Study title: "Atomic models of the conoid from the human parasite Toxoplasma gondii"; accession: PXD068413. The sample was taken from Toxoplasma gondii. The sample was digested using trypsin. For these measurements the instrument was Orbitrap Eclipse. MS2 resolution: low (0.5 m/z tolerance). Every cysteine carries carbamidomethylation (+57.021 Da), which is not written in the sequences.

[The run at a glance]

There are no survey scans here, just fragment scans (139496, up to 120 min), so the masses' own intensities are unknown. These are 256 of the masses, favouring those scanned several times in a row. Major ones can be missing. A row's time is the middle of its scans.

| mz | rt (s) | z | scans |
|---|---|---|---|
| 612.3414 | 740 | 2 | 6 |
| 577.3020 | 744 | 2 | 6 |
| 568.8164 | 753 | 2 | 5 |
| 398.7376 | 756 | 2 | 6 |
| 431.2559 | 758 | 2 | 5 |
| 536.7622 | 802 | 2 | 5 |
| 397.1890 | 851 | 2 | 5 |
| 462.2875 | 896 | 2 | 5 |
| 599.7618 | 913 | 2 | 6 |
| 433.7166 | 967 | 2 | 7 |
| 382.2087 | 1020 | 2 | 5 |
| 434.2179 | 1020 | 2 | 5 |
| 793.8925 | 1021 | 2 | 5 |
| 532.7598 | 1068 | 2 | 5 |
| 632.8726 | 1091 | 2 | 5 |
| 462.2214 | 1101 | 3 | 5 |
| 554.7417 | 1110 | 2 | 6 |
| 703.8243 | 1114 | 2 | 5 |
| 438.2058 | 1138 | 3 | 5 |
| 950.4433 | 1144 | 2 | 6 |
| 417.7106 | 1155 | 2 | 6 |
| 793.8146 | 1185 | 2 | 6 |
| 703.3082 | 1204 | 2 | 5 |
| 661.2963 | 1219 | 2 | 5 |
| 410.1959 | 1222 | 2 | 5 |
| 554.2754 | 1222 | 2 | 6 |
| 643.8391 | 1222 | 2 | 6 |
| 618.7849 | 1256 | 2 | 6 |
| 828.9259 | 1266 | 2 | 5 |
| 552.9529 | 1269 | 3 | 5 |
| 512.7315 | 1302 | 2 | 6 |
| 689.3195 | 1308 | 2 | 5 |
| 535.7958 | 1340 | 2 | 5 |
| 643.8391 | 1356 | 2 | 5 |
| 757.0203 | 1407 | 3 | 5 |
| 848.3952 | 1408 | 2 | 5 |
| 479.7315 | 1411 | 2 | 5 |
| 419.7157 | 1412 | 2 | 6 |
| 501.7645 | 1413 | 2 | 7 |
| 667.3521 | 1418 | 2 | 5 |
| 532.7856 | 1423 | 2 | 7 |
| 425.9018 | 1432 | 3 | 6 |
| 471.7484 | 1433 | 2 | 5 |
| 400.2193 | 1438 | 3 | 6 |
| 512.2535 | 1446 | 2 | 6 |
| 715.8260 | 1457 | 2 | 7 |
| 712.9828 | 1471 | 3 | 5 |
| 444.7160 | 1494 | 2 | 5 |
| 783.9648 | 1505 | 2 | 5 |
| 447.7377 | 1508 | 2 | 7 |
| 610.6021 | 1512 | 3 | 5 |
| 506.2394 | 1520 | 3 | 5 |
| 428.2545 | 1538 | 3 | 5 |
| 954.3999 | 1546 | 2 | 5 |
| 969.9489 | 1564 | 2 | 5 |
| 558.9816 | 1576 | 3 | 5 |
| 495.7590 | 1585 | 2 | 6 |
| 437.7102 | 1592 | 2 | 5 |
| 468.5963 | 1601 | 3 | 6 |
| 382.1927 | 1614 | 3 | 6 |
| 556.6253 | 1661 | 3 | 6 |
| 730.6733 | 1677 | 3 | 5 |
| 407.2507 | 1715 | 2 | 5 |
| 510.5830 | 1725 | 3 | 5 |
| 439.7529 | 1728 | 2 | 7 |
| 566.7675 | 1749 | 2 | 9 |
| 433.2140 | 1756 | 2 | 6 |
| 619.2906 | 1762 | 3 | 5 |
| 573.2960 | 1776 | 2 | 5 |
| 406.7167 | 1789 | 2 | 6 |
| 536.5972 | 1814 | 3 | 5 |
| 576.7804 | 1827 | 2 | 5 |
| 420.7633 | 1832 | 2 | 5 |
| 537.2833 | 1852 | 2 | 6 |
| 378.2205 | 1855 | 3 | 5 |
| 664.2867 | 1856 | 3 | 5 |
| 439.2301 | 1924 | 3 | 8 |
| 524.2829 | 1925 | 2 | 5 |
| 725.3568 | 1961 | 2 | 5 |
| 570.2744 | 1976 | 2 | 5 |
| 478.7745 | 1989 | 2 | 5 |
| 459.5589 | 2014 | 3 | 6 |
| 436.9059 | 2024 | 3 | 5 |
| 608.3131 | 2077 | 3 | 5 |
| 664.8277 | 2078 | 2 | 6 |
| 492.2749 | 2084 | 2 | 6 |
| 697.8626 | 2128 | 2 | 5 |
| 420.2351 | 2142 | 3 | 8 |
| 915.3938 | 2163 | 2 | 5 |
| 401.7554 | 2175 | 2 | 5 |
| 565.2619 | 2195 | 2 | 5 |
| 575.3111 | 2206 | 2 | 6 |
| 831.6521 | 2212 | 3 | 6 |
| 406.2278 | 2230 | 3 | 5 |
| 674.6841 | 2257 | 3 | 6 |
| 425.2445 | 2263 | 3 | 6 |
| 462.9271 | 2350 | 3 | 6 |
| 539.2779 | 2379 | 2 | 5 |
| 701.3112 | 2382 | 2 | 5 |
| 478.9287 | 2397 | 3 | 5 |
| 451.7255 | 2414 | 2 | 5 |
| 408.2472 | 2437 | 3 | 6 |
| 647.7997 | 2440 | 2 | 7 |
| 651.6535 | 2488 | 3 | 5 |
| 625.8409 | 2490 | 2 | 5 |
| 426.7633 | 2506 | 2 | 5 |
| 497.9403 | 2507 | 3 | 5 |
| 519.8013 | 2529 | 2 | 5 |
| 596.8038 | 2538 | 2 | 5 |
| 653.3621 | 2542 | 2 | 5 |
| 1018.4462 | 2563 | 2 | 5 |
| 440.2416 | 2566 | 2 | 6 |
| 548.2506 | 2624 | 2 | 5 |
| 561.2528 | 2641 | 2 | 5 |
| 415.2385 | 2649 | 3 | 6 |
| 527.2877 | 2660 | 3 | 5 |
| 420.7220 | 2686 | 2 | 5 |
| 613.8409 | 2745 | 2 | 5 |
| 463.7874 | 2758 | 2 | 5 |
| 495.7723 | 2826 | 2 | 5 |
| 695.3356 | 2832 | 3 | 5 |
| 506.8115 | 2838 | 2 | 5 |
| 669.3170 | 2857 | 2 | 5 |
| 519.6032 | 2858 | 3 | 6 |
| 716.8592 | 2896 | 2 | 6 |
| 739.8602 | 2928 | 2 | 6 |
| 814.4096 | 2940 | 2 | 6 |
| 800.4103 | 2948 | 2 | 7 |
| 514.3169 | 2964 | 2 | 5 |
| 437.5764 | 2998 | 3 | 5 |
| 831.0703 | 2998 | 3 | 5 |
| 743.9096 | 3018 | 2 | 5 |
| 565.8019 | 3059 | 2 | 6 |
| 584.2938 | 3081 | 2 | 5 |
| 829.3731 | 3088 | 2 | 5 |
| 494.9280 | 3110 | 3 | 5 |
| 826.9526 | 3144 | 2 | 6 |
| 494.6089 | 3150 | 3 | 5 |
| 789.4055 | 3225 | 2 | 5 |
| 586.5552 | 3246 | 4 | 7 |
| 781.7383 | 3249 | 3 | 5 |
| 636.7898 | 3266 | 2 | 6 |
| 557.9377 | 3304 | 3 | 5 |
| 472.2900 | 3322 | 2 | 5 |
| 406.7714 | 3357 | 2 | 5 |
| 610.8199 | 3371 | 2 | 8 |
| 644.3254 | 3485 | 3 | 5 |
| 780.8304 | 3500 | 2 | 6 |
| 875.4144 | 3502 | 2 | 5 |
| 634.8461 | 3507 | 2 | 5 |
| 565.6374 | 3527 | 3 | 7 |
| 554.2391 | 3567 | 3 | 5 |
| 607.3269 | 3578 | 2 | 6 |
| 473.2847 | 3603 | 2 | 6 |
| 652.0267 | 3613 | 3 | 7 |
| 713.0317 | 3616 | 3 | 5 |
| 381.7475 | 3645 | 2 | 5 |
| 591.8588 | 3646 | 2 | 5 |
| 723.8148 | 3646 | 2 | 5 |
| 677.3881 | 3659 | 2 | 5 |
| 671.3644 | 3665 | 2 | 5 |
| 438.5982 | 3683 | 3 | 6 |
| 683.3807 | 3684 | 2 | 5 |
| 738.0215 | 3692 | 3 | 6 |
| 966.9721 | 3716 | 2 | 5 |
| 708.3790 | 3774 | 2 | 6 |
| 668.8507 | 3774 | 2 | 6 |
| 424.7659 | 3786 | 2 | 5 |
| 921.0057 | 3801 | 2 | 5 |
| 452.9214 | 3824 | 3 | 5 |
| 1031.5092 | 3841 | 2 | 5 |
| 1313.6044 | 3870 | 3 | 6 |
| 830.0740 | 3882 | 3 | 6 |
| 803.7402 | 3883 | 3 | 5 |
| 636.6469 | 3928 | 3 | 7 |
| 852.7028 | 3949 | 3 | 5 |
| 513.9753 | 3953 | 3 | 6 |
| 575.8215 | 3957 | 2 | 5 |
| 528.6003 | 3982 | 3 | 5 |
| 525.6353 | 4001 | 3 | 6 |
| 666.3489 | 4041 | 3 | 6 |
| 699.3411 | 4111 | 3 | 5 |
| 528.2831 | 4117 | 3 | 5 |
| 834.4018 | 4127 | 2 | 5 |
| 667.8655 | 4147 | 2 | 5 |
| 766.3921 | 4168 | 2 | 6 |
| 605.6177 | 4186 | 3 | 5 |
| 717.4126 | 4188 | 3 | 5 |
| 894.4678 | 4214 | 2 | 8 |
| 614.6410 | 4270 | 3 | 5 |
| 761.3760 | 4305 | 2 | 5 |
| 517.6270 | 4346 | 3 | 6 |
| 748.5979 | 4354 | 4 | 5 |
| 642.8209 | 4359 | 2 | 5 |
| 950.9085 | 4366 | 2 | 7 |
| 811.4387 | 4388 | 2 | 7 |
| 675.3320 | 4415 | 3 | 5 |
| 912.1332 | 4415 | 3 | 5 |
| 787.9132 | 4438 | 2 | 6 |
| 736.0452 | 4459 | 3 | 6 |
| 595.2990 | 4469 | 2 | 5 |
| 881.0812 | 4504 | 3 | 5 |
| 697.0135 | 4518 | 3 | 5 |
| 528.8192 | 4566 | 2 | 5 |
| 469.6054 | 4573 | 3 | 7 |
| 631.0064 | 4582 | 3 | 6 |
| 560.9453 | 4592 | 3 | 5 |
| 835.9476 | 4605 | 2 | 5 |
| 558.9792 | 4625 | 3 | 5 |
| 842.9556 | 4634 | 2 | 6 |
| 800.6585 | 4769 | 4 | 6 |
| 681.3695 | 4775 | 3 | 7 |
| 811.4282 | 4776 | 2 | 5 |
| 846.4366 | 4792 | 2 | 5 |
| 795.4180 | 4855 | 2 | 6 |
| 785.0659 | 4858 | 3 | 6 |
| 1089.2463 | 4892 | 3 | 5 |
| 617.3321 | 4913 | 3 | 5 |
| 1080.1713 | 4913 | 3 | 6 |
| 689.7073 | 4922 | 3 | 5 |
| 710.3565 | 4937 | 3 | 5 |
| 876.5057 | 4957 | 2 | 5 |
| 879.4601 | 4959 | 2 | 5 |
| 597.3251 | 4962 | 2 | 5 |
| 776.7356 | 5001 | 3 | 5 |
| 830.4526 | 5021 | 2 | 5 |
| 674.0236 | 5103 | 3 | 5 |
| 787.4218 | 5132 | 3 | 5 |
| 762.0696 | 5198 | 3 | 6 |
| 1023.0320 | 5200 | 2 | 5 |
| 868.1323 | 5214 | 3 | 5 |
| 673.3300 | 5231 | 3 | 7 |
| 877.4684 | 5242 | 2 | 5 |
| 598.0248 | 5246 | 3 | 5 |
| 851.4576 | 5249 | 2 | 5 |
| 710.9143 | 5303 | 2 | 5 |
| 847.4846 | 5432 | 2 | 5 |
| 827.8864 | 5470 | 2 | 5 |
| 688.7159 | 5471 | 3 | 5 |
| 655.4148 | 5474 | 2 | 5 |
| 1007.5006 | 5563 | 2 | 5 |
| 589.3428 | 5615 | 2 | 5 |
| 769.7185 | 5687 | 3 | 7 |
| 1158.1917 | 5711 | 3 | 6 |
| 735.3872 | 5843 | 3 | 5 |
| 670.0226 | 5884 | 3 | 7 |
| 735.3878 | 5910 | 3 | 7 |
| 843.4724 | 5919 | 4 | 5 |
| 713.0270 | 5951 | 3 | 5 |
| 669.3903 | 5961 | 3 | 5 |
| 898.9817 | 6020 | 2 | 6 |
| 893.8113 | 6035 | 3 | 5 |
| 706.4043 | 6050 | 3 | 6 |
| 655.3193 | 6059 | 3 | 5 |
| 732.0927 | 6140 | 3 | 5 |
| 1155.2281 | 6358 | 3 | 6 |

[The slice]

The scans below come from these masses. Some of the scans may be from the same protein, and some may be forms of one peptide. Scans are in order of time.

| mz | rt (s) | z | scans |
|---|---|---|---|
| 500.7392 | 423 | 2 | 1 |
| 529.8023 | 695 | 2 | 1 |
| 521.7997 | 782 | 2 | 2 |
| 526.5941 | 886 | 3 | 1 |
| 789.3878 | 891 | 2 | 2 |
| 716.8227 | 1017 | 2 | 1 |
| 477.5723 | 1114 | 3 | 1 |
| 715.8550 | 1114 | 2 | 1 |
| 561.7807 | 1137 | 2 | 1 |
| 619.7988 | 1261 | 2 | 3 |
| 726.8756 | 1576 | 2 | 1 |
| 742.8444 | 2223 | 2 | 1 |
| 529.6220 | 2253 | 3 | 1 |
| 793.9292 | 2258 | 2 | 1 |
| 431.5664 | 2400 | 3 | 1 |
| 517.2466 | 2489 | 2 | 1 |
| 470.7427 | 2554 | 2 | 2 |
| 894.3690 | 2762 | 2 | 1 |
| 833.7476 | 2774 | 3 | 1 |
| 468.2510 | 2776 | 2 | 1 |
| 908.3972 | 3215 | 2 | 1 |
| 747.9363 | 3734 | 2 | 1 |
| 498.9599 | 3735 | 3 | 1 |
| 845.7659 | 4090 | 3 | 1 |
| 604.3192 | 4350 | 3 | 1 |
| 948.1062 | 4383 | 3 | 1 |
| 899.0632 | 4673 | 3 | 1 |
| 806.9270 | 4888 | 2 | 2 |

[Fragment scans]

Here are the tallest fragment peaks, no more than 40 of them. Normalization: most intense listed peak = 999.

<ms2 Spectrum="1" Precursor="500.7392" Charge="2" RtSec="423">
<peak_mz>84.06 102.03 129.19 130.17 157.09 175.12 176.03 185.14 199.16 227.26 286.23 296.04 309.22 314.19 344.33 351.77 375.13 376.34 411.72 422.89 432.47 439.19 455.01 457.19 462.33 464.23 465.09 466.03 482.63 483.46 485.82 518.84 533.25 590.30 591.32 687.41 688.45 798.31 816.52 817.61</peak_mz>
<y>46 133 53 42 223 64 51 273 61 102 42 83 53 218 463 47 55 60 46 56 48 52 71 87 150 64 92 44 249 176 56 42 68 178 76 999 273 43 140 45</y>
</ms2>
What each peak is:
y1 175.12
y3 375.13
y4 462.33
y5 533.25
y6 590.30
y7 687.41
y7^2 344.33
y8 816.52
y9^2 457.19
b2 185.14
b3 314.19
a2 or y1-H2O 157.09
y6^2 or b3-H2O 296.04
y6 isotope 591.32
y7 isotope 688.45
y8 isotope 817.61
Sequence: SPEPGASAER
Estimated confidence: 0.99
Other candidates: n/a
Protein: Uncharacterized protein (TGRH88_024620, A0A7J6K9D2)

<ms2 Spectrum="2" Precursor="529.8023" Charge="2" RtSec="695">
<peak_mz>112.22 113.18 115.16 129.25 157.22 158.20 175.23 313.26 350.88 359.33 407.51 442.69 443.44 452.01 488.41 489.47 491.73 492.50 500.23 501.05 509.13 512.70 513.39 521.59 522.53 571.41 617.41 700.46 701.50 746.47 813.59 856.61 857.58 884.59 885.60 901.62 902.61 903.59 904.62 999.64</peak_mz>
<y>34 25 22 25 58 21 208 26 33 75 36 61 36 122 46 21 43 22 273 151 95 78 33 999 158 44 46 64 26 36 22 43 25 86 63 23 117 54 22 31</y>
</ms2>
What each peak is:
y1 175.23
y3 359.33
y4 488.41
b6 571.41
b7 700.46
b8 813.59
b9 884.59
y1-H2O 157.22
a9 856.61
b7 isotope 701.50
b9 isotope 885.60
Sequence: NSALGKEIAR
Estimated confidence: 0.45
Other candidates: RISVDEALR (confidence 0.15); none of these (confidence 0.40)
More than one peptide fits the precursor and some of the fragments.
Protein: Uncharacterized protein (TGRH88_024620, A0A7J6K9D2), if the peptide is right

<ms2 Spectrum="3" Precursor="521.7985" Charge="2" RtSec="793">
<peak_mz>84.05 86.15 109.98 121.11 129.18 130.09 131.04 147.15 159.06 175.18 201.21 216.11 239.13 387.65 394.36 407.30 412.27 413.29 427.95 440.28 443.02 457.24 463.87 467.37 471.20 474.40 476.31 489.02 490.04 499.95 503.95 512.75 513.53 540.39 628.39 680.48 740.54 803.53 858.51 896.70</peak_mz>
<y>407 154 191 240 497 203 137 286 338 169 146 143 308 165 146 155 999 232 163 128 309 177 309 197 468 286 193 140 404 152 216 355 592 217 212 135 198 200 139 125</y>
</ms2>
What each peak is:
y1 147.15
y4 412.27
y5 540.39
y7 740.54
y9^2 443.02
y10^2 471.20
b2 159.06
b3 216.11
y1-H2O 129.18
y2-NH3 201.21
y4-H2O 394.36
precursor-H2O^2 512.75
imm(L/I) 86.15
y4 isotope 413.29
Sequence: TGGSSLKPPAK
Estimated confidence: 0.99
Other candidates: n/a
Protein: Uncharacterized protein (TGRH88_024620, A0A7J6K9D2)

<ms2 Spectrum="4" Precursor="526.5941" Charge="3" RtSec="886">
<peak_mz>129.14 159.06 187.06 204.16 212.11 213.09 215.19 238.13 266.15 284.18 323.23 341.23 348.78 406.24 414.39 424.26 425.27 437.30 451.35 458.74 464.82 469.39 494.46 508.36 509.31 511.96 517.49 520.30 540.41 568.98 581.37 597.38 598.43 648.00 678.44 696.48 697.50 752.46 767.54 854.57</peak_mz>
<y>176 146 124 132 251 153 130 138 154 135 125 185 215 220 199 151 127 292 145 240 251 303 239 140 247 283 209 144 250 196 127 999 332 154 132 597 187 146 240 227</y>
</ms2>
What each peak is:
y2 204.16
y4 469.39
y5 540.41
y6 597.38
y7 696.48
y7^2 348.78
y8 767.54
y9 854.57
y11^2 511.96
y13^2 568.98
y15^2 648.00
b3 284.18
b10^2 406.24
y4-H2O 451.35
y7-H2O 678.44
b5-H2O 424.26
b4-H2O or y3-H2O 323.23
b4 or y3 341.23
y6 isotope 598.43
y7 isotope 697.50
Sequence: EGPGTGGPASAVGAQHGK
Estimated confidence: 0.99
Other candidates: n/a
Protein: Uncharacterized protein (TGME49_305900, A0A125YLM8)

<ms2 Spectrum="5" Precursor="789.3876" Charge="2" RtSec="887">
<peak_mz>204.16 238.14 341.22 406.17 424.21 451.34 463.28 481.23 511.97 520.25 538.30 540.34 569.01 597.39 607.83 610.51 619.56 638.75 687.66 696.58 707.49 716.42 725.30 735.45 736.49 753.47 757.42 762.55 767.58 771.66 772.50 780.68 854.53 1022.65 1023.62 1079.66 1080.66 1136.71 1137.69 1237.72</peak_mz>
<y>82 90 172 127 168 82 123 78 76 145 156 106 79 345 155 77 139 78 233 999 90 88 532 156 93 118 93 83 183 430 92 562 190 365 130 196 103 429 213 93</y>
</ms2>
The same neutral mass as scan 4, in a different charge state and at about the same time. The peaks in common include scan 4's y2, y5, y6, y8, y9, y11^2 and y13^2.
What each peak is:
y2 204.16
y5 540.34
y6 597.39
y8 767.58
y9 854.53
y10^2 463.28
y11 1022.65
y11^2 511.97
y12 1079.66
y13 1136.71
y13^2 569.01
y14 1237.72
y14^2 619.56
y17^2 725.30
y4-H2O 451.34
y14-H2O^2 610.51
y15-H2O^2 638.75
b5-H2O 424.21
b6-H2O 481.23
b7-H2O 538.30
b4 or y3 341.22
y7 or y16^2 696.58
precursor-H2O^2 780.68
y11 isotope 1023.62
y12 isotope 1080.66
y13 isotope 1137.69
Sequence: EGPGTGGPASAVGAQHGK
Estimated confidence: 0.99
Other candidates: n/a
Protein: Uncharacterized protein (TGME49_305900, A0A125YLM8)

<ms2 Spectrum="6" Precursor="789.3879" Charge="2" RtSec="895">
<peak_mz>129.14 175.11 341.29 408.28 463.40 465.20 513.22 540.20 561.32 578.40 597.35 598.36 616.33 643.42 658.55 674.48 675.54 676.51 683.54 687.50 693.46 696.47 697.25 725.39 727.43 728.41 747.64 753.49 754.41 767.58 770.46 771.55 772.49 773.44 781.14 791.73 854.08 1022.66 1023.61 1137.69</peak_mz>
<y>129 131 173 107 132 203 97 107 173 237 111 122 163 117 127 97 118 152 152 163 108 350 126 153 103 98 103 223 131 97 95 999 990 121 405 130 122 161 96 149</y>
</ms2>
Same precursor as scan 5 and at about the same time. The peaks in common include that scan's y6, y8, y10^2 and y11.
What each peak is:
y6 597.35
y7 696.47
y8 767.58
y10^2 463.40
y11 1022.66
y1-H2O 129.14
y3 or b4 341.29
y11 isotope 1023.61
Sequence: EGPGTGGPASAVGAQHGK
Estimated confidence: 0.99
Other candidates: n/a
Protein: Uncharacterized protein (TGME49_305900, A0A125YLM8)

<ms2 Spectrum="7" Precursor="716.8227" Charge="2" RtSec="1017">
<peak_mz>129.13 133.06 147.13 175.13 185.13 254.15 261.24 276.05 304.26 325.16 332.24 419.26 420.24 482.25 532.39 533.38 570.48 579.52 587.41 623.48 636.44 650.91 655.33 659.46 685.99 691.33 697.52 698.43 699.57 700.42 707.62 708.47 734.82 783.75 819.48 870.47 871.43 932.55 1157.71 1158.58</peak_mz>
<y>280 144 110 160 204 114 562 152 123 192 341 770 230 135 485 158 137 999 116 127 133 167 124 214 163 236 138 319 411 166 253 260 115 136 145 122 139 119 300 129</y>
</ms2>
What each peak is:
y1 175.13
y2 304.26
y5 691.33
y6 819.48
y7 932.55
y10 1157.71
y10^2 579.52
y11^2 659.46
b2 276.05
b8 871.43
y10-H2O^2 570.48
y10 isotope 1158.58
Sequence: DCPGALKEEEER
Estimated confidence: 0.99
Other candidates: n/a
Protein: Uncharacterized protein (TGRH88_024620, A0A7J6K9D2)

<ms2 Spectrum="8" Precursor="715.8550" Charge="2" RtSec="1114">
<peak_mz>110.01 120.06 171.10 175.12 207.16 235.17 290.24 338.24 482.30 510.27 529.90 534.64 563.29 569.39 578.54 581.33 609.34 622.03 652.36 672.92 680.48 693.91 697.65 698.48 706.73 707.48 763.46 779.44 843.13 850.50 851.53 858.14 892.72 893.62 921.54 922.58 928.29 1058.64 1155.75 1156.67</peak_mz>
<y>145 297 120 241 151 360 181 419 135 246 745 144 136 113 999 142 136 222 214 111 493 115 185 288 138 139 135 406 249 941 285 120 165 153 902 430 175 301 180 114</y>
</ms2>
What each peak is:
y1 175.12
y2 338.24
y5 609.34
y6 680.48
y7 779.44
y8 850.50
y9 921.54
y10 1058.64
y10^2 529.90
y11 1155.75
y11^2 578.54
y12^2 622.03
b5 510.27
b6 581.33
b7 652.36
y11-H2O^2 569.39
b2-H2O 171.10
b6-H2O 563.29
a5 482.30
precursor-H2O^2 706.73
imm(H) 110.01
y8 isotope 851.53
y9 isotope 922.58
y11 isotope 1156.67
Sequence: STSPHAAVAAAEYR
Estimated confidence: 0.99
Other candidates: n/a
Protein: Uncharacterized protein (TGRH88_024620, A0A7J6K9D2)

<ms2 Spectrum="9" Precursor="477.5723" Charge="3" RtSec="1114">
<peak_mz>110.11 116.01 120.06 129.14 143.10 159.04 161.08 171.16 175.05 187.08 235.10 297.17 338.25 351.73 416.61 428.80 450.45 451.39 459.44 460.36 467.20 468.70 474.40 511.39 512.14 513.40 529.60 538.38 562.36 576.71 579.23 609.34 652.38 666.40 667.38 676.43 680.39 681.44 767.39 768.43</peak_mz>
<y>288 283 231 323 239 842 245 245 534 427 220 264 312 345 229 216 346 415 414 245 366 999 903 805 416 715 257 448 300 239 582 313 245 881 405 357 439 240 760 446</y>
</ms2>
The same neutral mass as scan 8, in a different charge state and at about the same time. The peaks in common include scan 8's b7, y1, y2, y5 and y6.
What each peak is:
y1 175.05
y2 338.25
y3 467.20
y4 538.38
y5 609.34
y6 680.39
b7 652.38
b2-H2O 171.16
a2 161.08
imm(H) 110.11
y6 isotope 681.44
Sequence: STSPHAAVAAAEYR
Estimated confidence: 0.99
Other candidates: n/a
Protein: Uncharacterized protein (TGRH88_024620, A0A7J6K9D2)

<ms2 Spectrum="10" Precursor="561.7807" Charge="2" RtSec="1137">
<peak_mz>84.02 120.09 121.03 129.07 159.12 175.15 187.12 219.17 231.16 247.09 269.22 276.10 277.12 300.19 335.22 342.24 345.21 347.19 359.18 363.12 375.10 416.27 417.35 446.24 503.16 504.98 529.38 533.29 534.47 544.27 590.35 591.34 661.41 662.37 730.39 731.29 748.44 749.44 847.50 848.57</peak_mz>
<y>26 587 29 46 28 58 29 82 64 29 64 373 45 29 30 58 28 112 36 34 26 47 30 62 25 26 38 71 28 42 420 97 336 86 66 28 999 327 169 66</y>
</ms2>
What each peak is:
y1 175.15
y3 359.18
y4 446.24
y6 590.35
y7 661.41
y8 748.44
y9 847.50
b2 129.07
b3 276.10
y3-NH3 342.24
y8-H2O 730.39
a4 347.19
imm(F) 120.09
y6 isotope 591.34
y7 isotope 662.37
y8 isotope 749.44
y9 isotope 848.57
Sequence: AGFVSAGSSPSR
Estimated confidence: 0.99
Other candidates: n/a
Protein: Uncharacterized protein (TGRH88_024620, A0A7J6K9D2)

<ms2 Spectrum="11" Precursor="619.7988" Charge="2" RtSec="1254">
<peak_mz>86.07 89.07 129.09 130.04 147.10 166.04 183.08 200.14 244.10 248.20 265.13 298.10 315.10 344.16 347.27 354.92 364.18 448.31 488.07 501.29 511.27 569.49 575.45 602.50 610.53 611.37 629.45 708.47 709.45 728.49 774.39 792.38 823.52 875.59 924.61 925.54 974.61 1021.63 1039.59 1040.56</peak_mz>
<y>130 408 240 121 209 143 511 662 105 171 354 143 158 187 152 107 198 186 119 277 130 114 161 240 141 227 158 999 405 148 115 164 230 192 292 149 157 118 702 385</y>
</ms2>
What each peak is:
y1 147.10
y2 248.20
y3 347.27
y4 448.31
y5 611.37
y6 708.47
y6^2 354.92
y7 823.52
y8 924.61
y9 1039.59
b2 200.14
b3 315.10
y1-H2O 129.09
y10-H2O^2 575.45
b2-NH3 183.08
b3-NH3 298.10
b7-NH3 774.39
y6 isotope 709.45
y8 isotope 925.54
y9 isotope 1040.56
Sequence: AQDTDPYTVTK
Estimated confidence: 0.99
Other candidates: n/a
Protein: Uncharacterized protein (TGRH88_024620, A0A7J6K9D2)

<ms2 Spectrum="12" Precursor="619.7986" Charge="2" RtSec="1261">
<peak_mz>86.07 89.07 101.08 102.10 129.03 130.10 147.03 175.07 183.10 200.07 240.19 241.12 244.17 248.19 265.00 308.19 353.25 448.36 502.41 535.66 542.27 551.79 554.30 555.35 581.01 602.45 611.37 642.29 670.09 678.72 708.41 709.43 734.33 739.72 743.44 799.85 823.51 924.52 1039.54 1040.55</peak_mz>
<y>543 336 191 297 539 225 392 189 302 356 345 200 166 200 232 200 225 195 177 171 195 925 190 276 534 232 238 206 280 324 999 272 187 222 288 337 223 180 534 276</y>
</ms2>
The same precursor as scan 11 and at about the same time. The peaks in common include scan 11's y1, y2, y4, y5, y6, y7, y8 and y9.
What each peak is:
y1 147.03
y2 248.19
y4 448.36
y5 611.37
y6 708.41
y7 823.51
y8 924.52
y9 1039.54
b2 200.07
y1-H2O 129.03
b2-NH3 183.10
y6 isotope 709.43
y9 isotope 1040.55
Sequence: AQDTDPYTVTK
Estimated confidence: 0.99
Other candidates: n/a
Protein: Uncharacterized protein (TGRH88_024620, A0A7J6K9D2)

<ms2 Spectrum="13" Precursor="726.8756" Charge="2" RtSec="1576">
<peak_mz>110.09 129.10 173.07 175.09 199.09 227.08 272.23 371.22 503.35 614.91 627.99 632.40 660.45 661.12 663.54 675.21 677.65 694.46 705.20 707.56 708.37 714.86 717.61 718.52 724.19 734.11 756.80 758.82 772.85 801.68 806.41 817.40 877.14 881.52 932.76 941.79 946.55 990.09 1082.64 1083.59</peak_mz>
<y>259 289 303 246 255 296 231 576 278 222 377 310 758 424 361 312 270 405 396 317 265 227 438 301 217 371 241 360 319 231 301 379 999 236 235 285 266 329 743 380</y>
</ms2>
What each peak is:
y1 175.09
y2 272.23
y3 371.22
b6 694.46
b10 1082.64
precursor-H2O^2 717.61
b10 isotope 1083.59
Sequence: TLPREPGSEDVPR
Estimated confidence: 0.90
Other candidates: n/a
Protein: Uncharacterized protein (TGRH88_024620, A0A7J6K9D2)

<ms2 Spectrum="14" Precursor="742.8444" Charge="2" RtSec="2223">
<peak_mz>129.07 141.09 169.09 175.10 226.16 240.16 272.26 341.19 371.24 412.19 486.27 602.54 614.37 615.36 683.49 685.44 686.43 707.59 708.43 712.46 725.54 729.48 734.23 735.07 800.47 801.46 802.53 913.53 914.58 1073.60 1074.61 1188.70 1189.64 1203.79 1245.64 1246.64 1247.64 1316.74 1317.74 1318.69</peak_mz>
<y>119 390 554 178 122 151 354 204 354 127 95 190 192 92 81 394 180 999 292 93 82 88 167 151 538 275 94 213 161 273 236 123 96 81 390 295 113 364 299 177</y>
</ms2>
What each peak is:
y1 175.10
y2 272.26
y3 371.24
y4 486.27
y5 614.37
y6 685.44
y7 800.47
y8 913.53
y9 1073.60
y10 1188.70
y11 1245.64
y12 1316.74
y13^2 707.59
b2 169.09
b3 240.16
b5 412.19
a2 141.09
precursor-H2O^2 734.23
y5 isotope 615.36
y6 isotope 686.43
y7 isotope 801.46
y9 isotope 1074.61
y10 isotope 1189.64
y11 isotope 1246.64
y12 isotope 1317.74
Sequence: APAGDCLDAQDVPR
Estimated confidence: 0.99
Other candidates: n/a
Protein: Uncharacterized protein (TGRH88_024620, A0A7J6K9D2)

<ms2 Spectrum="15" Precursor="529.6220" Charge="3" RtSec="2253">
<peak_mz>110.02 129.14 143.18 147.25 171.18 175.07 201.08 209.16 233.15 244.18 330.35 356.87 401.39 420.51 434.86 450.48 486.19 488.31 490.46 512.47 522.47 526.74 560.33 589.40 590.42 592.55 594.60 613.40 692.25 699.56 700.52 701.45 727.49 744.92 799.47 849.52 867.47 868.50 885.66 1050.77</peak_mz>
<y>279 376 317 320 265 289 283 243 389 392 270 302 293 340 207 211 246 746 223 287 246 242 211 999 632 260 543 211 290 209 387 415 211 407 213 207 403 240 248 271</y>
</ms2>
What each peak is:
y1 175.07
y3 401.39
y4 488.31
y5 589.40
y10 1050.77
y11^2 594.60
b2 171.18
b9 885.66
a2 143.18
imm(H) 110.02
Sequence: VAQTHSSSSLTSLIR
Estimated confidence: 0.99
Other candidates: n/a
Protein: Uncharacterized protein (TGRH88_024620, A0A7J6K9D2)

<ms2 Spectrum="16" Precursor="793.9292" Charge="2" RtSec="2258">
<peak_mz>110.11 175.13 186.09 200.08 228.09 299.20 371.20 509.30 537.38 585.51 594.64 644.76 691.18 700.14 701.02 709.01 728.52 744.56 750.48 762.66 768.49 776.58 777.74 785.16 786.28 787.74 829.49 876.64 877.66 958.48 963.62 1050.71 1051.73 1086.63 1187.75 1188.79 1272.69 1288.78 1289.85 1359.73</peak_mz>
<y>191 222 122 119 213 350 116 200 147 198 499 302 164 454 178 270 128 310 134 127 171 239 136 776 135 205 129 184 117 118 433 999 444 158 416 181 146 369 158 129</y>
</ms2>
Same neutral mass as scan 15, in a different charge state and at about the same time. Shared peaks include that scan's y1, y10 and y11^2.
What each peak is:
y1 175.13
y8 876.64
y9 963.62
y10 1050.71
y11 1187.75
y11^2 594.64
y12 1288.78
y12^2 644.76
y13^2 709.01
y14^2 744.56
b3 299.20
b5 537.38
y13-H2O^2 700.14
a5 509.30
precursor-H2O^2 785.16
imm(H) 110.11
y8 isotope 877.66
y10 isotope 1051.73
y11 isotope 1188.79
y12 isotope 1289.85
Sequence: VAQTHSSSSLTSLIR
Estimated confidence: 0.99
Other candidates: n/a
Protein: Uncharacterized protein (TGRH88_024620, A0A7J6K9D2)

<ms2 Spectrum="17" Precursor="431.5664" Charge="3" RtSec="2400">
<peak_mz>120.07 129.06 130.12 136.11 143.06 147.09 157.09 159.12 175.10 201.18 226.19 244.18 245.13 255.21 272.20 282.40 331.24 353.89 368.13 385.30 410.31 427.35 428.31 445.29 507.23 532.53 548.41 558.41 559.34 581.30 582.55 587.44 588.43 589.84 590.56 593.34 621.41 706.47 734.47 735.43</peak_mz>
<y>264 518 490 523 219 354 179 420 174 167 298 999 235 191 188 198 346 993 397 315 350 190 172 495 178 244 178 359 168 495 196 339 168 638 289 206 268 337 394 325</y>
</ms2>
What each peak is: none made
Sequence: unknown

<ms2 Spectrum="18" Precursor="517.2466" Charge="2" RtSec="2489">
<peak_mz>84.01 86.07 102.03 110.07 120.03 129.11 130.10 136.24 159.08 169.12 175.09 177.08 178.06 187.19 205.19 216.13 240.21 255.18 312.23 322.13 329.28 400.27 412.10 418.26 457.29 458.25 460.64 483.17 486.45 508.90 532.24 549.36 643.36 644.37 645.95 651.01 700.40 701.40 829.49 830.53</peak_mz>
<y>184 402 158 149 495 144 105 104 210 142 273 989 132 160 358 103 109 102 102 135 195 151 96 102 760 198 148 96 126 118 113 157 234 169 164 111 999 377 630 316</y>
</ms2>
What each peak is:
y1 175.09
y3 329.28
y4 400.27
y5 457.29
y6 643.36
y6^2 322.13
y7 700.40
y8 829.49
b2 205.19
y2-NH3 255.18
y3-NH3 312.23
b2-H2O 187.19
a2 177.08
imm(F) 120.03
imm(W) 159.08
y5 isotope 458.25
y7 isotope 701.40
y8 isotope 830.53
Sequence: GFEGWGAGPR
Estimated confidence: 0.99
Other candidates: n/a
Protein: Uncharacterized protein (TGRH88_024620, A0A7J6K9D2)

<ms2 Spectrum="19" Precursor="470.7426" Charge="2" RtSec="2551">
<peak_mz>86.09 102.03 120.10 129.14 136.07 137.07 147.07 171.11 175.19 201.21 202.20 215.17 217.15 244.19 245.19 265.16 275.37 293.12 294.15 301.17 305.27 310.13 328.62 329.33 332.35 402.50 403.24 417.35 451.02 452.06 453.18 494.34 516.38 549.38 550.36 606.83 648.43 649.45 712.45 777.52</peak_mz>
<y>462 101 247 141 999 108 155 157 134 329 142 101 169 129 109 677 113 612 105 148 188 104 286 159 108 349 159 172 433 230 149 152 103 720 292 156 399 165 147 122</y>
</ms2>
What each peak is:
y1 147.07
y3 305.27
y5 549.38
y6 648.43
y7 777.52
b2 293.12
y1-H2O 129.14
a2 265.16
y5^2 or b2-H2O 275.37
imm(F) 120.10
y5 isotope 550.36
y6 isotope 649.45
Sequence: YEVPFSAK
Estimated confidence: 0.99
Other candidates: n/a
Protein: Uncharacterized protein (TGME49_305900, A0A125YLM8)

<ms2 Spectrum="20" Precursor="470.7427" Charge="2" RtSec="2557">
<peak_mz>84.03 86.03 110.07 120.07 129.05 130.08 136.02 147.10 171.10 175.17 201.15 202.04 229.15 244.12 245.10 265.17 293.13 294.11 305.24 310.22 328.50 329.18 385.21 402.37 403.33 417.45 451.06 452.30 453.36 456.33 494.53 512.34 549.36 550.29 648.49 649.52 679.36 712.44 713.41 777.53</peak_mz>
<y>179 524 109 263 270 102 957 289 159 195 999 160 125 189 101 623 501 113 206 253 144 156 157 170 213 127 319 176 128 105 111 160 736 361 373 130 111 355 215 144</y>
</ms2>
Same precursor as scan 19 and at about the same time. Shared peaks include scan 19's b2, y1, y3, y5, y6 and y7.
What each peak is:
y1 147.10
y3 305.24
y4 452.30
y5 549.36
y6 648.49
y7 777.53
b2 293.13
y1-H2O 129.05
y2-NH3 201.15
a2 265.17
imm(F) 120.07
y5 isotope 550.29
y6 isotope 649.52
Sequence: YEVPFSAK
Estimated confidence: 0.99
Other candidates: n/a
Protein: Uncharacterized protein (TGME49_305900, A0A125YLM8)

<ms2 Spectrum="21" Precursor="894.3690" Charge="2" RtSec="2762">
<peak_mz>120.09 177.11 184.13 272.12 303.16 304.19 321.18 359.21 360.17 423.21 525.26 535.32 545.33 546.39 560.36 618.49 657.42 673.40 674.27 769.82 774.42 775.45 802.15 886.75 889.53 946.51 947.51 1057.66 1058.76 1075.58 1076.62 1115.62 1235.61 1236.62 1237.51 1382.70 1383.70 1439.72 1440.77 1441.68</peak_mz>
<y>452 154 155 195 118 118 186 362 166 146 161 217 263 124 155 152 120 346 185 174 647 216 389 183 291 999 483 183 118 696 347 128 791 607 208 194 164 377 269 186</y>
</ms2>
What each peak is:
y2 272.12
y3 359.21
y5 545.33
y7 673.40
y8 774.42
y9 889.53
y10 946.51
y11 1075.58
y12 1235.61
y12^2 618.49
y13 1382.70
y14 1439.72
b11 1115.62
b3-H2O 184.13
b6-H2O 535.32
a4 321.18
a6 525.26
imm(F) 120.09
y5 isotope 546.39
y7 isotope 674.27
y8 isotope 775.45
y10 isotope 947.51
y11 isotope 1076.62
y12 isotope 1236.62
y13 isotope 1383.70
y14 isotope 1440.77
Sequence: GSGFGFCEGDTGAGESPR
Estimated confidence: 0.99
Other candidates: n/a
Protein: Uncharacterized protein (TGRH88_024620, A0A7J6K9D2)

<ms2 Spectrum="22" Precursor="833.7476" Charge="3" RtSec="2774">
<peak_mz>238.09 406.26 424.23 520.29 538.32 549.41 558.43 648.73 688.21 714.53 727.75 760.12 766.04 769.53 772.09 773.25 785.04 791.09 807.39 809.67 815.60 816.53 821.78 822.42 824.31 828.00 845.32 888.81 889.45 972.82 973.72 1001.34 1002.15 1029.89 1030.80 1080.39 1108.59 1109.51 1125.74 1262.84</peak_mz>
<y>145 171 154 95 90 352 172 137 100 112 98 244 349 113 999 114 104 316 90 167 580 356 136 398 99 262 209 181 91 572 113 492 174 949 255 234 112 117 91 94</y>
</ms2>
Relative to scan 5, this peptide measures about 921.46 Da heavier. Moved by the same mass, divided by the ion's charge: scan 5's y2 to 1125.74 (y10 here), y11^2 to 972.82 (y19^2 here), y13^2 to 1029.89 (y21^2 here), y14^2 to 1080.39 (y22^2 here).
What each peak is:
y5 549.41
y10 1125.74
y11 1262.84
y14^2 760.12
y15^2 809.67
y16^2 845.32
y17^2 888.81
y19^2 972.82
y20^2 1001.34
y21^2 1029.89
y22^2 1080.39
y25^3 791.09
b10^2 406.26
b14 1109.51
b16^2 688.21
b5-H2O 424.23
b7-H2O 538.32
y19^3 or y6 648.73
y23^2 or y10-NH3 1108.59
precursor-H2O^3 828.00
Sequence: EGPGTGGPASAVGAQHGKYEVPFSAK
Estimated confidence: 0.99
Other candidates: n/a
Protein: Uncharacterized protein (TGME49_305900, A0A125YLM8)

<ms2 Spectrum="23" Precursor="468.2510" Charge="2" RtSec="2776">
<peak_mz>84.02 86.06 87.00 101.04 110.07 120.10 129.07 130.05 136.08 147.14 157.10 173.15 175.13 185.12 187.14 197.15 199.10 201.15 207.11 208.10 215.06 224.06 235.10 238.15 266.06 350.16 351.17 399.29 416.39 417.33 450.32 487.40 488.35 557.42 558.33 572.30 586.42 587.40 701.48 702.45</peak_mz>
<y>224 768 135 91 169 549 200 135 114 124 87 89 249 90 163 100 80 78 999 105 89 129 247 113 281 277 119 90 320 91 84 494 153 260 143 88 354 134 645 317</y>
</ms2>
What each peak is:
y1 175.13
y4 416.39
y5 487.40
y6 586.42
y7 701.48
b2 235.10
b3 350.16
y1-H2O 157.10
y4-NH3 399.29
a2 207.11
imm(L/I) 86.06
imm(F) 120.10
y4 isotope 417.33
y5 isotope 488.35
y6 isotope 587.40
y7 isotope 702.45
Sequence: SFDVAGAIR
Estimated confidence: 0.99
Other candidates: n/a
Protein: DNA-directed RNA polymerase subunit beta (TGME49_258210, A0A125YPG6)

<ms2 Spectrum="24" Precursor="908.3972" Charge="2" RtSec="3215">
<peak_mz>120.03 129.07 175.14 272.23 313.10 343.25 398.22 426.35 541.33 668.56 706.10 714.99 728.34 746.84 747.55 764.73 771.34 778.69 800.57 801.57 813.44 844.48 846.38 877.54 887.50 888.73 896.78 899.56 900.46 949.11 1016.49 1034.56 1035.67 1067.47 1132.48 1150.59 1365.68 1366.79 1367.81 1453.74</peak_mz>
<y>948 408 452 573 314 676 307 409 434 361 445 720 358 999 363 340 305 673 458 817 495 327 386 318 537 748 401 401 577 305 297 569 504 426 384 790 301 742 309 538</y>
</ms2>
What each peak is:
y1 175.14
y2 272.23
y3 343.25
y8 887.50
y9 1034.56
y12 1365.68
y9-H2O 1016.49
y7 or y14^2 800.57
imm(F) 120.03
Sequence: GGTFSSEDFSDENVAPR selected as M+1
Estimated confidence: 0.90
Other candidates: n/a
Protein: Uncharacterized protein (TGRH88_024620, A0A7J6K9D2)

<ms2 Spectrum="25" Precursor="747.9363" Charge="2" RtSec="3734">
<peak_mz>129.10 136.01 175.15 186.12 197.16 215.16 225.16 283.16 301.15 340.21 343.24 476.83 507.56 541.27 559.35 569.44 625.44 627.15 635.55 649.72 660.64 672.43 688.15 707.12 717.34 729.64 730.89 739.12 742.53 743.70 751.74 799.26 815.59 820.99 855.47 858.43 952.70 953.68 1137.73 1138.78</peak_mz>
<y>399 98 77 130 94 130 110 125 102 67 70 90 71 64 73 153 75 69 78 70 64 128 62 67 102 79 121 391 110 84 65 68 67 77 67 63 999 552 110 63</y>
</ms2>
What each peak is:
y1 175.15
y7^2 343.24
y8 742.53
y9 855.47
y10 952.70
y10^2 476.83
y12 1137.73
y12^2 569.44
y13^2 627.15
b2-H2O 225.16
b3-H2O 340.21
a2 215.16
precursor-H2O^2 739.12
y10 isotope 953.68
y12 isotope 1138.78
Sequence: ELDGKPLGAGLVGLR
Estimated confidence: 0.99
Other candidates: n/a
Protein: Uncharacterized protein (TGRH88_024620, A0A7J6K9D2)

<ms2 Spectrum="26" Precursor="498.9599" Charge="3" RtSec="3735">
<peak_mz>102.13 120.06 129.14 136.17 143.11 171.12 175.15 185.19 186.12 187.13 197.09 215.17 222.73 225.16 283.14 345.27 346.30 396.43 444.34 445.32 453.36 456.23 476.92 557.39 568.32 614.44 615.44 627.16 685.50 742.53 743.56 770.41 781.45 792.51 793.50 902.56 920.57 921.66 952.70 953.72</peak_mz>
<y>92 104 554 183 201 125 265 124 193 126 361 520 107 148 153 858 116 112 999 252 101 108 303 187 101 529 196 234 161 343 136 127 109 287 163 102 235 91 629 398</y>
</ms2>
The same neutral mass as scan 25, in a different charge state and at about the same time. Recurring here: that scan's y1, y8, y10, y10^2 and y13^2.
What each peak is:
y1 175.15
y3 345.27
y4 444.34
y4^2 222.73
y5 557.39
y6 614.44
y7 685.50
y8 742.53
y10 952.70
y10^2 476.92
y13^2 627.16
y14^3 456.23
b2-H2O 225.16
b8-H2O 792.51
b10-H2O 920.57
a1 102.13
a2 215.17
y4 isotope 445.32
y6 isotope 615.44
y8 isotope 743.56
b8-H2O isotope 793.50
b10-H2O isotope 921.66
y10 isotope 953.72
Sequence: ELDGKPLGAGLVGLR
Estimated confidence: 0.99
Other candidates: n/a
Protein: Uncharacterized protein (TGRH88_024620, A0A7J6K9D2)

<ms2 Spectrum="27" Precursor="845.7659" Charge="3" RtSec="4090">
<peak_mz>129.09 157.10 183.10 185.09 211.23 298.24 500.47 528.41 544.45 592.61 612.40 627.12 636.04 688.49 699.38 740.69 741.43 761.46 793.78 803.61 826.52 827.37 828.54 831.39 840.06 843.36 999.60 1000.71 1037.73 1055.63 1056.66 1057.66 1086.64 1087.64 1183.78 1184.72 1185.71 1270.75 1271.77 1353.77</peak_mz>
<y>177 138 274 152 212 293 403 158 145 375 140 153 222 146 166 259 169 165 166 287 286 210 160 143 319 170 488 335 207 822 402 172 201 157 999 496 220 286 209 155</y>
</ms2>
What each peak is:
y6 688.49
y7 803.61
y9 999.60
y9^2 500.47
y10 1086.64
y11 1183.78
y11^2 592.61
y12 1270.75
y12^2 636.04
b11 1055.63
b11^2 528.41
y12-H2O^2 627.12
y21-H2O^2 or b11-H2O 1037.73
precursor-H2O^3 840.06
y9 isotope 1000.71
b11 isotope 1056.66
y10 isotope 1087.64
y11 isotope 1184.72
y12 isotope 1271.77
Sequence: KEVSPGEEAGAPLSPSPVDVEAELK
Estimated confidence: 0.90
Other candidates: n/a
Protein: Uncharacterized protein (TGRH88_024620, A0A7J6K9D2)

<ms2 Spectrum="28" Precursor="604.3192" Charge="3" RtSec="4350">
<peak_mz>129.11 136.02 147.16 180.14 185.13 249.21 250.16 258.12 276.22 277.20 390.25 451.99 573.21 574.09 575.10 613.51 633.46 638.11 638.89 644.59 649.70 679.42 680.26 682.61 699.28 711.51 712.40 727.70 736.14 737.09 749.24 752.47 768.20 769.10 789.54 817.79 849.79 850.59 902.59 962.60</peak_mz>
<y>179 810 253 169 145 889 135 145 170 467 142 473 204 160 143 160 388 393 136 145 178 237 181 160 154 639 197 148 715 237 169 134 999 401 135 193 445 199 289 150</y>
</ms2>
What each peak is:
y1 147.16
y2 276.22
y5 633.46
y6 789.54
y7 902.59
y7^2 451.99
y9^2 573.21
y10^2 638.11
y11^2 711.51
y12^2 768.20
y13^2 849.79
b2 277.20
b3 390.25
y1-H2O 129.11
y2-H2O 258.12
a2 249.21
imm(Y) 136.02
Sequence: LYLM[+15.9949]EQDLRPFIEK
Estimated confidence: 0.99
Other candidates: n/a
Protein: Uncharacterized protein (TGRH88_024620, A0A7J6K9D2)

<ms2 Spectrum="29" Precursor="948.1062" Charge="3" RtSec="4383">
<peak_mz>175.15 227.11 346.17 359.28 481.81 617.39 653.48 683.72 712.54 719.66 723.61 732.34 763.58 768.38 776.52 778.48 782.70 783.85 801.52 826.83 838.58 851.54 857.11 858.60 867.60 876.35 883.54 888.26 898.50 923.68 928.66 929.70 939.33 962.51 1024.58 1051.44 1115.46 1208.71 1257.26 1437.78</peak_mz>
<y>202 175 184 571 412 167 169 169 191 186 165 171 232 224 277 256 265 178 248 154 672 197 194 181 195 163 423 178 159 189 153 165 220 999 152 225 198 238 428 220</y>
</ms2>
What each peak is:
y1 175.15
y3 359.28
y7 763.58
y9 1024.58
y12^2 683.72
y13^2 732.34
y14^2 782.70
y15^2 838.58
y16^2 867.60
b3 346.17
y16-H2O^2 858.60
b8-H2O 962.51
Sequence: TEDM[+15.9949]PFNEEGITPDLIM[+15.9949]NPHAVPSR
Estimated confidence: 0.90
Other candidates: n/a
Protein: DNA-directed RNA polymerase subunit beta (TGME49_258210, A0A125YPG6)

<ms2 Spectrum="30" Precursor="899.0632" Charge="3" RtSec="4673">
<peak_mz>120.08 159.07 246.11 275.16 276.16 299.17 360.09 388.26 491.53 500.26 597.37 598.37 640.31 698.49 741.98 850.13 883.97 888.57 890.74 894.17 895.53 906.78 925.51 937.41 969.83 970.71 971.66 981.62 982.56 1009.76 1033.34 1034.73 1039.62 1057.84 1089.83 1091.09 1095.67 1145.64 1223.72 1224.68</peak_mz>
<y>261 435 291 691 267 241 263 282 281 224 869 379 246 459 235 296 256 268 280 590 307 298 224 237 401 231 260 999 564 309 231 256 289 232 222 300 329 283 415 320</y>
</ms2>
What each peak is:
y4 500.26
y5 597.37
y6 698.49
y8 981.62
y8^2 491.53
y9 1095.67
y11 1223.72
b3 246.11
b18^2 906.78
b21-H2O^2 1089.83
b4-H2O or y5^2 299.17
imm(F) 120.08
y5 isotope 598.37
y8 isotope 982.56
y11 isotope 1224.68
Sequence: SASAQSFDGACGFWGANPWTPHTSR
Estimated confidence: 0.90
Other candidates: n/a
Protein: Uncharacterized protein (TGRH88_024620, A0A7J6K9D2)

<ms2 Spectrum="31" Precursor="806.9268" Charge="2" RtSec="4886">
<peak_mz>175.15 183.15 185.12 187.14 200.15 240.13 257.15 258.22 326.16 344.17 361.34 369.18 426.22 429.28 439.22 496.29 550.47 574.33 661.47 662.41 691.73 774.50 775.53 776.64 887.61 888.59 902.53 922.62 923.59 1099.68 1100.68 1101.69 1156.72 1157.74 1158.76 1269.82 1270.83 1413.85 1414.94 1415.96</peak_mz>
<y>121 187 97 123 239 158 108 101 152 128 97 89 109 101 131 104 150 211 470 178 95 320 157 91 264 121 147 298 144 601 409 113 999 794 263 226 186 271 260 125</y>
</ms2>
What each peak is:
y1 175.15
y2 361.34
y5 574.33
y6 661.47
y7 774.50
y8 887.61
y10 1099.68
y10^2 550.47
y11 1156.72
y12 1269.82
y14 1413.85
b2 200.15
b3 257.15
b4 344.17
b2-NH3 183.15
b3-NH3 240.13
b4-H2O 326.16
b5-H2O 439.22
b6-H2O 496.29
a5 429.28
y6 isotope 662.41
y7 isotope 775.53
y8 isotope 888.59
y10 isotope 1100.68
y11 isotope 1157.74
y12 isotope 1270.83
y14 isotope 1414.94
Sequence: AQGSLGPDLLSGGVWR
Estimated confidence: 0.99
Other candidates: n/a
Protein: Uncharacterized protein (TGRH88_024620, A0A7J6K9D2)

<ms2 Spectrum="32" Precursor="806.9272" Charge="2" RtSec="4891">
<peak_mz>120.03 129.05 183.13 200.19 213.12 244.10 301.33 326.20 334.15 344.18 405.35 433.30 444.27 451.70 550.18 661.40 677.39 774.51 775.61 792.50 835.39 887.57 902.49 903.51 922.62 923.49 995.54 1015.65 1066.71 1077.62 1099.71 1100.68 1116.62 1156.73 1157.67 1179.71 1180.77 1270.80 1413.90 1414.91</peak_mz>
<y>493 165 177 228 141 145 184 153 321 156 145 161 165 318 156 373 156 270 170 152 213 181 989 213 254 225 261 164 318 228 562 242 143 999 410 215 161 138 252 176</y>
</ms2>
Same precursor as scan 31 and at about the same time. The peaks in common include scan 31's b2, b4, y6, y7, y8, y10, y11 and y14.
What each peak is:
y6 661.40
y7 774.51
y8 887.57
y8^2 444.27
y10 1099.71
y11 1156.73
y14 1413.90
b2 200.19
b4 344.18
b2-NH3 183.13
b4-H2O 326.20
y7 isotope 775.61
y10 isotope 1100.68
y11 isotope 1157.67
y14 isotope 1414.91
Sequence: AQGSLGPDLLSGGVWR
Estimated confidence: 0.90
Other candidates: n/a
Protein: Uncharacterized protein (TGRH88_024620, A0A7J6K9D2)

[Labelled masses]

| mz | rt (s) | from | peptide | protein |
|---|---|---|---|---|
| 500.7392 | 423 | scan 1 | SPEPGASAER | Uncharacterized protein (A0A7J6K9D2) |
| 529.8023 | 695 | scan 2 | NSALGKEIAR (only a guess) | Uncharacterized protein (A0A7J6K9D2), if the peptide is right |
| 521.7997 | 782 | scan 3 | TGGSSLKPPAK | Uncharacterized protein (A0A7J6K9D2) |
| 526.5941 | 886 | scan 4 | EGPGTGGPASAVGAQHGK | Uncharacterized protein (A0A125YLM8) |
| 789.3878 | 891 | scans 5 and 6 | EGPGTGGPASAVGAQHGK | Uncharacterized protein (A0A125YLM8) |
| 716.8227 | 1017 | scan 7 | DCPGALKEEEER | Uncharacterized protein (A0A7J6K9D2) |
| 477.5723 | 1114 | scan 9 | STSPHAAVAAAEYR | Uncharacterized protein (A0A7J6K9D2) |
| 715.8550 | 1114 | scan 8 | STSPHAAVAAAEYR | Uncharacterized protein (A0A7J6K9D2) |
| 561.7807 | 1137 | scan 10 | AGFVSAGSSPSR | Uncharacterized protein (A0A7J6K9D2) |
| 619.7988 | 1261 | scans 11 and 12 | AQDTDPYTVTK | Uncharacterized protein (A0A7J6K9D2) |
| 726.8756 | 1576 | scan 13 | TLPREPGSEDVPR | Uncharacterized protein (A0A7J6K9D2) |
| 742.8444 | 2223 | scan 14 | APAGDCLDAQDVPR | Uncharacterized protein (A0A7J6K9D2) |
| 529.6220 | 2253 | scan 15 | VAQTHSSSSLTSLIR | Uncharacterized protein (A0A7J6K9D2) |
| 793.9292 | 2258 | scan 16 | VAQTHSSSSLTSLIR | Uncharacterized protein (A0A7J6K9D2) |
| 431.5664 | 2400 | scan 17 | no label | - |
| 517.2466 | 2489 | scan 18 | GFEGWGAGPR | Uncharacterized protein (A0A7J6K9D2) |
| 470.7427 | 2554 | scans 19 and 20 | YEVPFSAK | Uncharacterized protein (A0A125YLM8) |
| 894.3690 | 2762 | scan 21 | GSGFGFCEGDTGAGESPR | Uncharacterized protein (A0A7J6K9D2) |
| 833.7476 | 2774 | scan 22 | EGPGTGGPASAVGAQHGKYEVPFSAK | Uncharacterized protein (A0A125YLM8) |
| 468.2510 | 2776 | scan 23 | SFDVAGAIR | DNA-directed RNA polymerase subunit beta (A0A125YPG6) |
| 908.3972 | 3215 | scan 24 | GGTFSSEDFSDENVAPR selected as M+1 | Uncharacterized protein (A0A7J6K9D2) |
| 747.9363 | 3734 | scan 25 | ELDGKPLGAGLVGLR | Uncharacterized protein (A0A7J6K9D2) |
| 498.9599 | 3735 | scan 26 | ELDGKPLGAGLVGLR | Uncharacterized protein (A0A7J6K9D2) |
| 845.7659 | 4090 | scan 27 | KEVSPGEEAGAPLSPSPVDVEAELK | Uncharacterized protein (A0A7J6K9D2) |
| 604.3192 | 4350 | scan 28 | LYLM[+15.9949]EQDLRPFIEK | Uncharacterized protein (A0A7J6K9D2) |
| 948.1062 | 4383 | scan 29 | TEDM[+15.9949]PFNEEGITPDLIM[+15.9949]NPHAVPSR | DNA-directed RNA polymerase subunit beta (A0A125YPG6) |
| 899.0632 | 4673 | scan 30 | SASAQSFDGACGFWGANPWTPHTSR | Uncharacterized protein (A0A7J6K9D2) |
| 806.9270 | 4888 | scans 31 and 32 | AQGSLGPDLLSGGVWR | Uncharacterized protein (A0A7J6K9D2) |

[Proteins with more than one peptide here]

- Scans 1, 3, 7, 8, 9, 10, 11, 12, 13, 14, 15, 16, 18, 21, 24, 25, 26, 27, 28, 30, 31 and 32: 17 peptides of Uncharacterized protein (TGRH88_024620, A0A7J6K9D2). These scans cover residues 83-100, 301-325, 382-406, 422-433, 474-487, 490-503, 507-518, 609-622, 663-672, 717-729, 746-770, 803-813, 1033-1047, 1097-1113, 1124-1139 and 1254-1264 of its 1342 residues. Scan 2 may belong here too.
- Scans 4, 5, 6, 19, 20 and 22: 3 peptides of Uncharacterized protein (TGME49_305900, A0A125YLM8). These scans cover residues 109-134 of its 236 residues.
- Scans 23 and 29: 2 peptides of DNA-directed RNA polymerase subunit beta (TGME49_258210, A0A125YPG6). These scans cover residues 501-509 and 1035-1059 of its 1259 residues.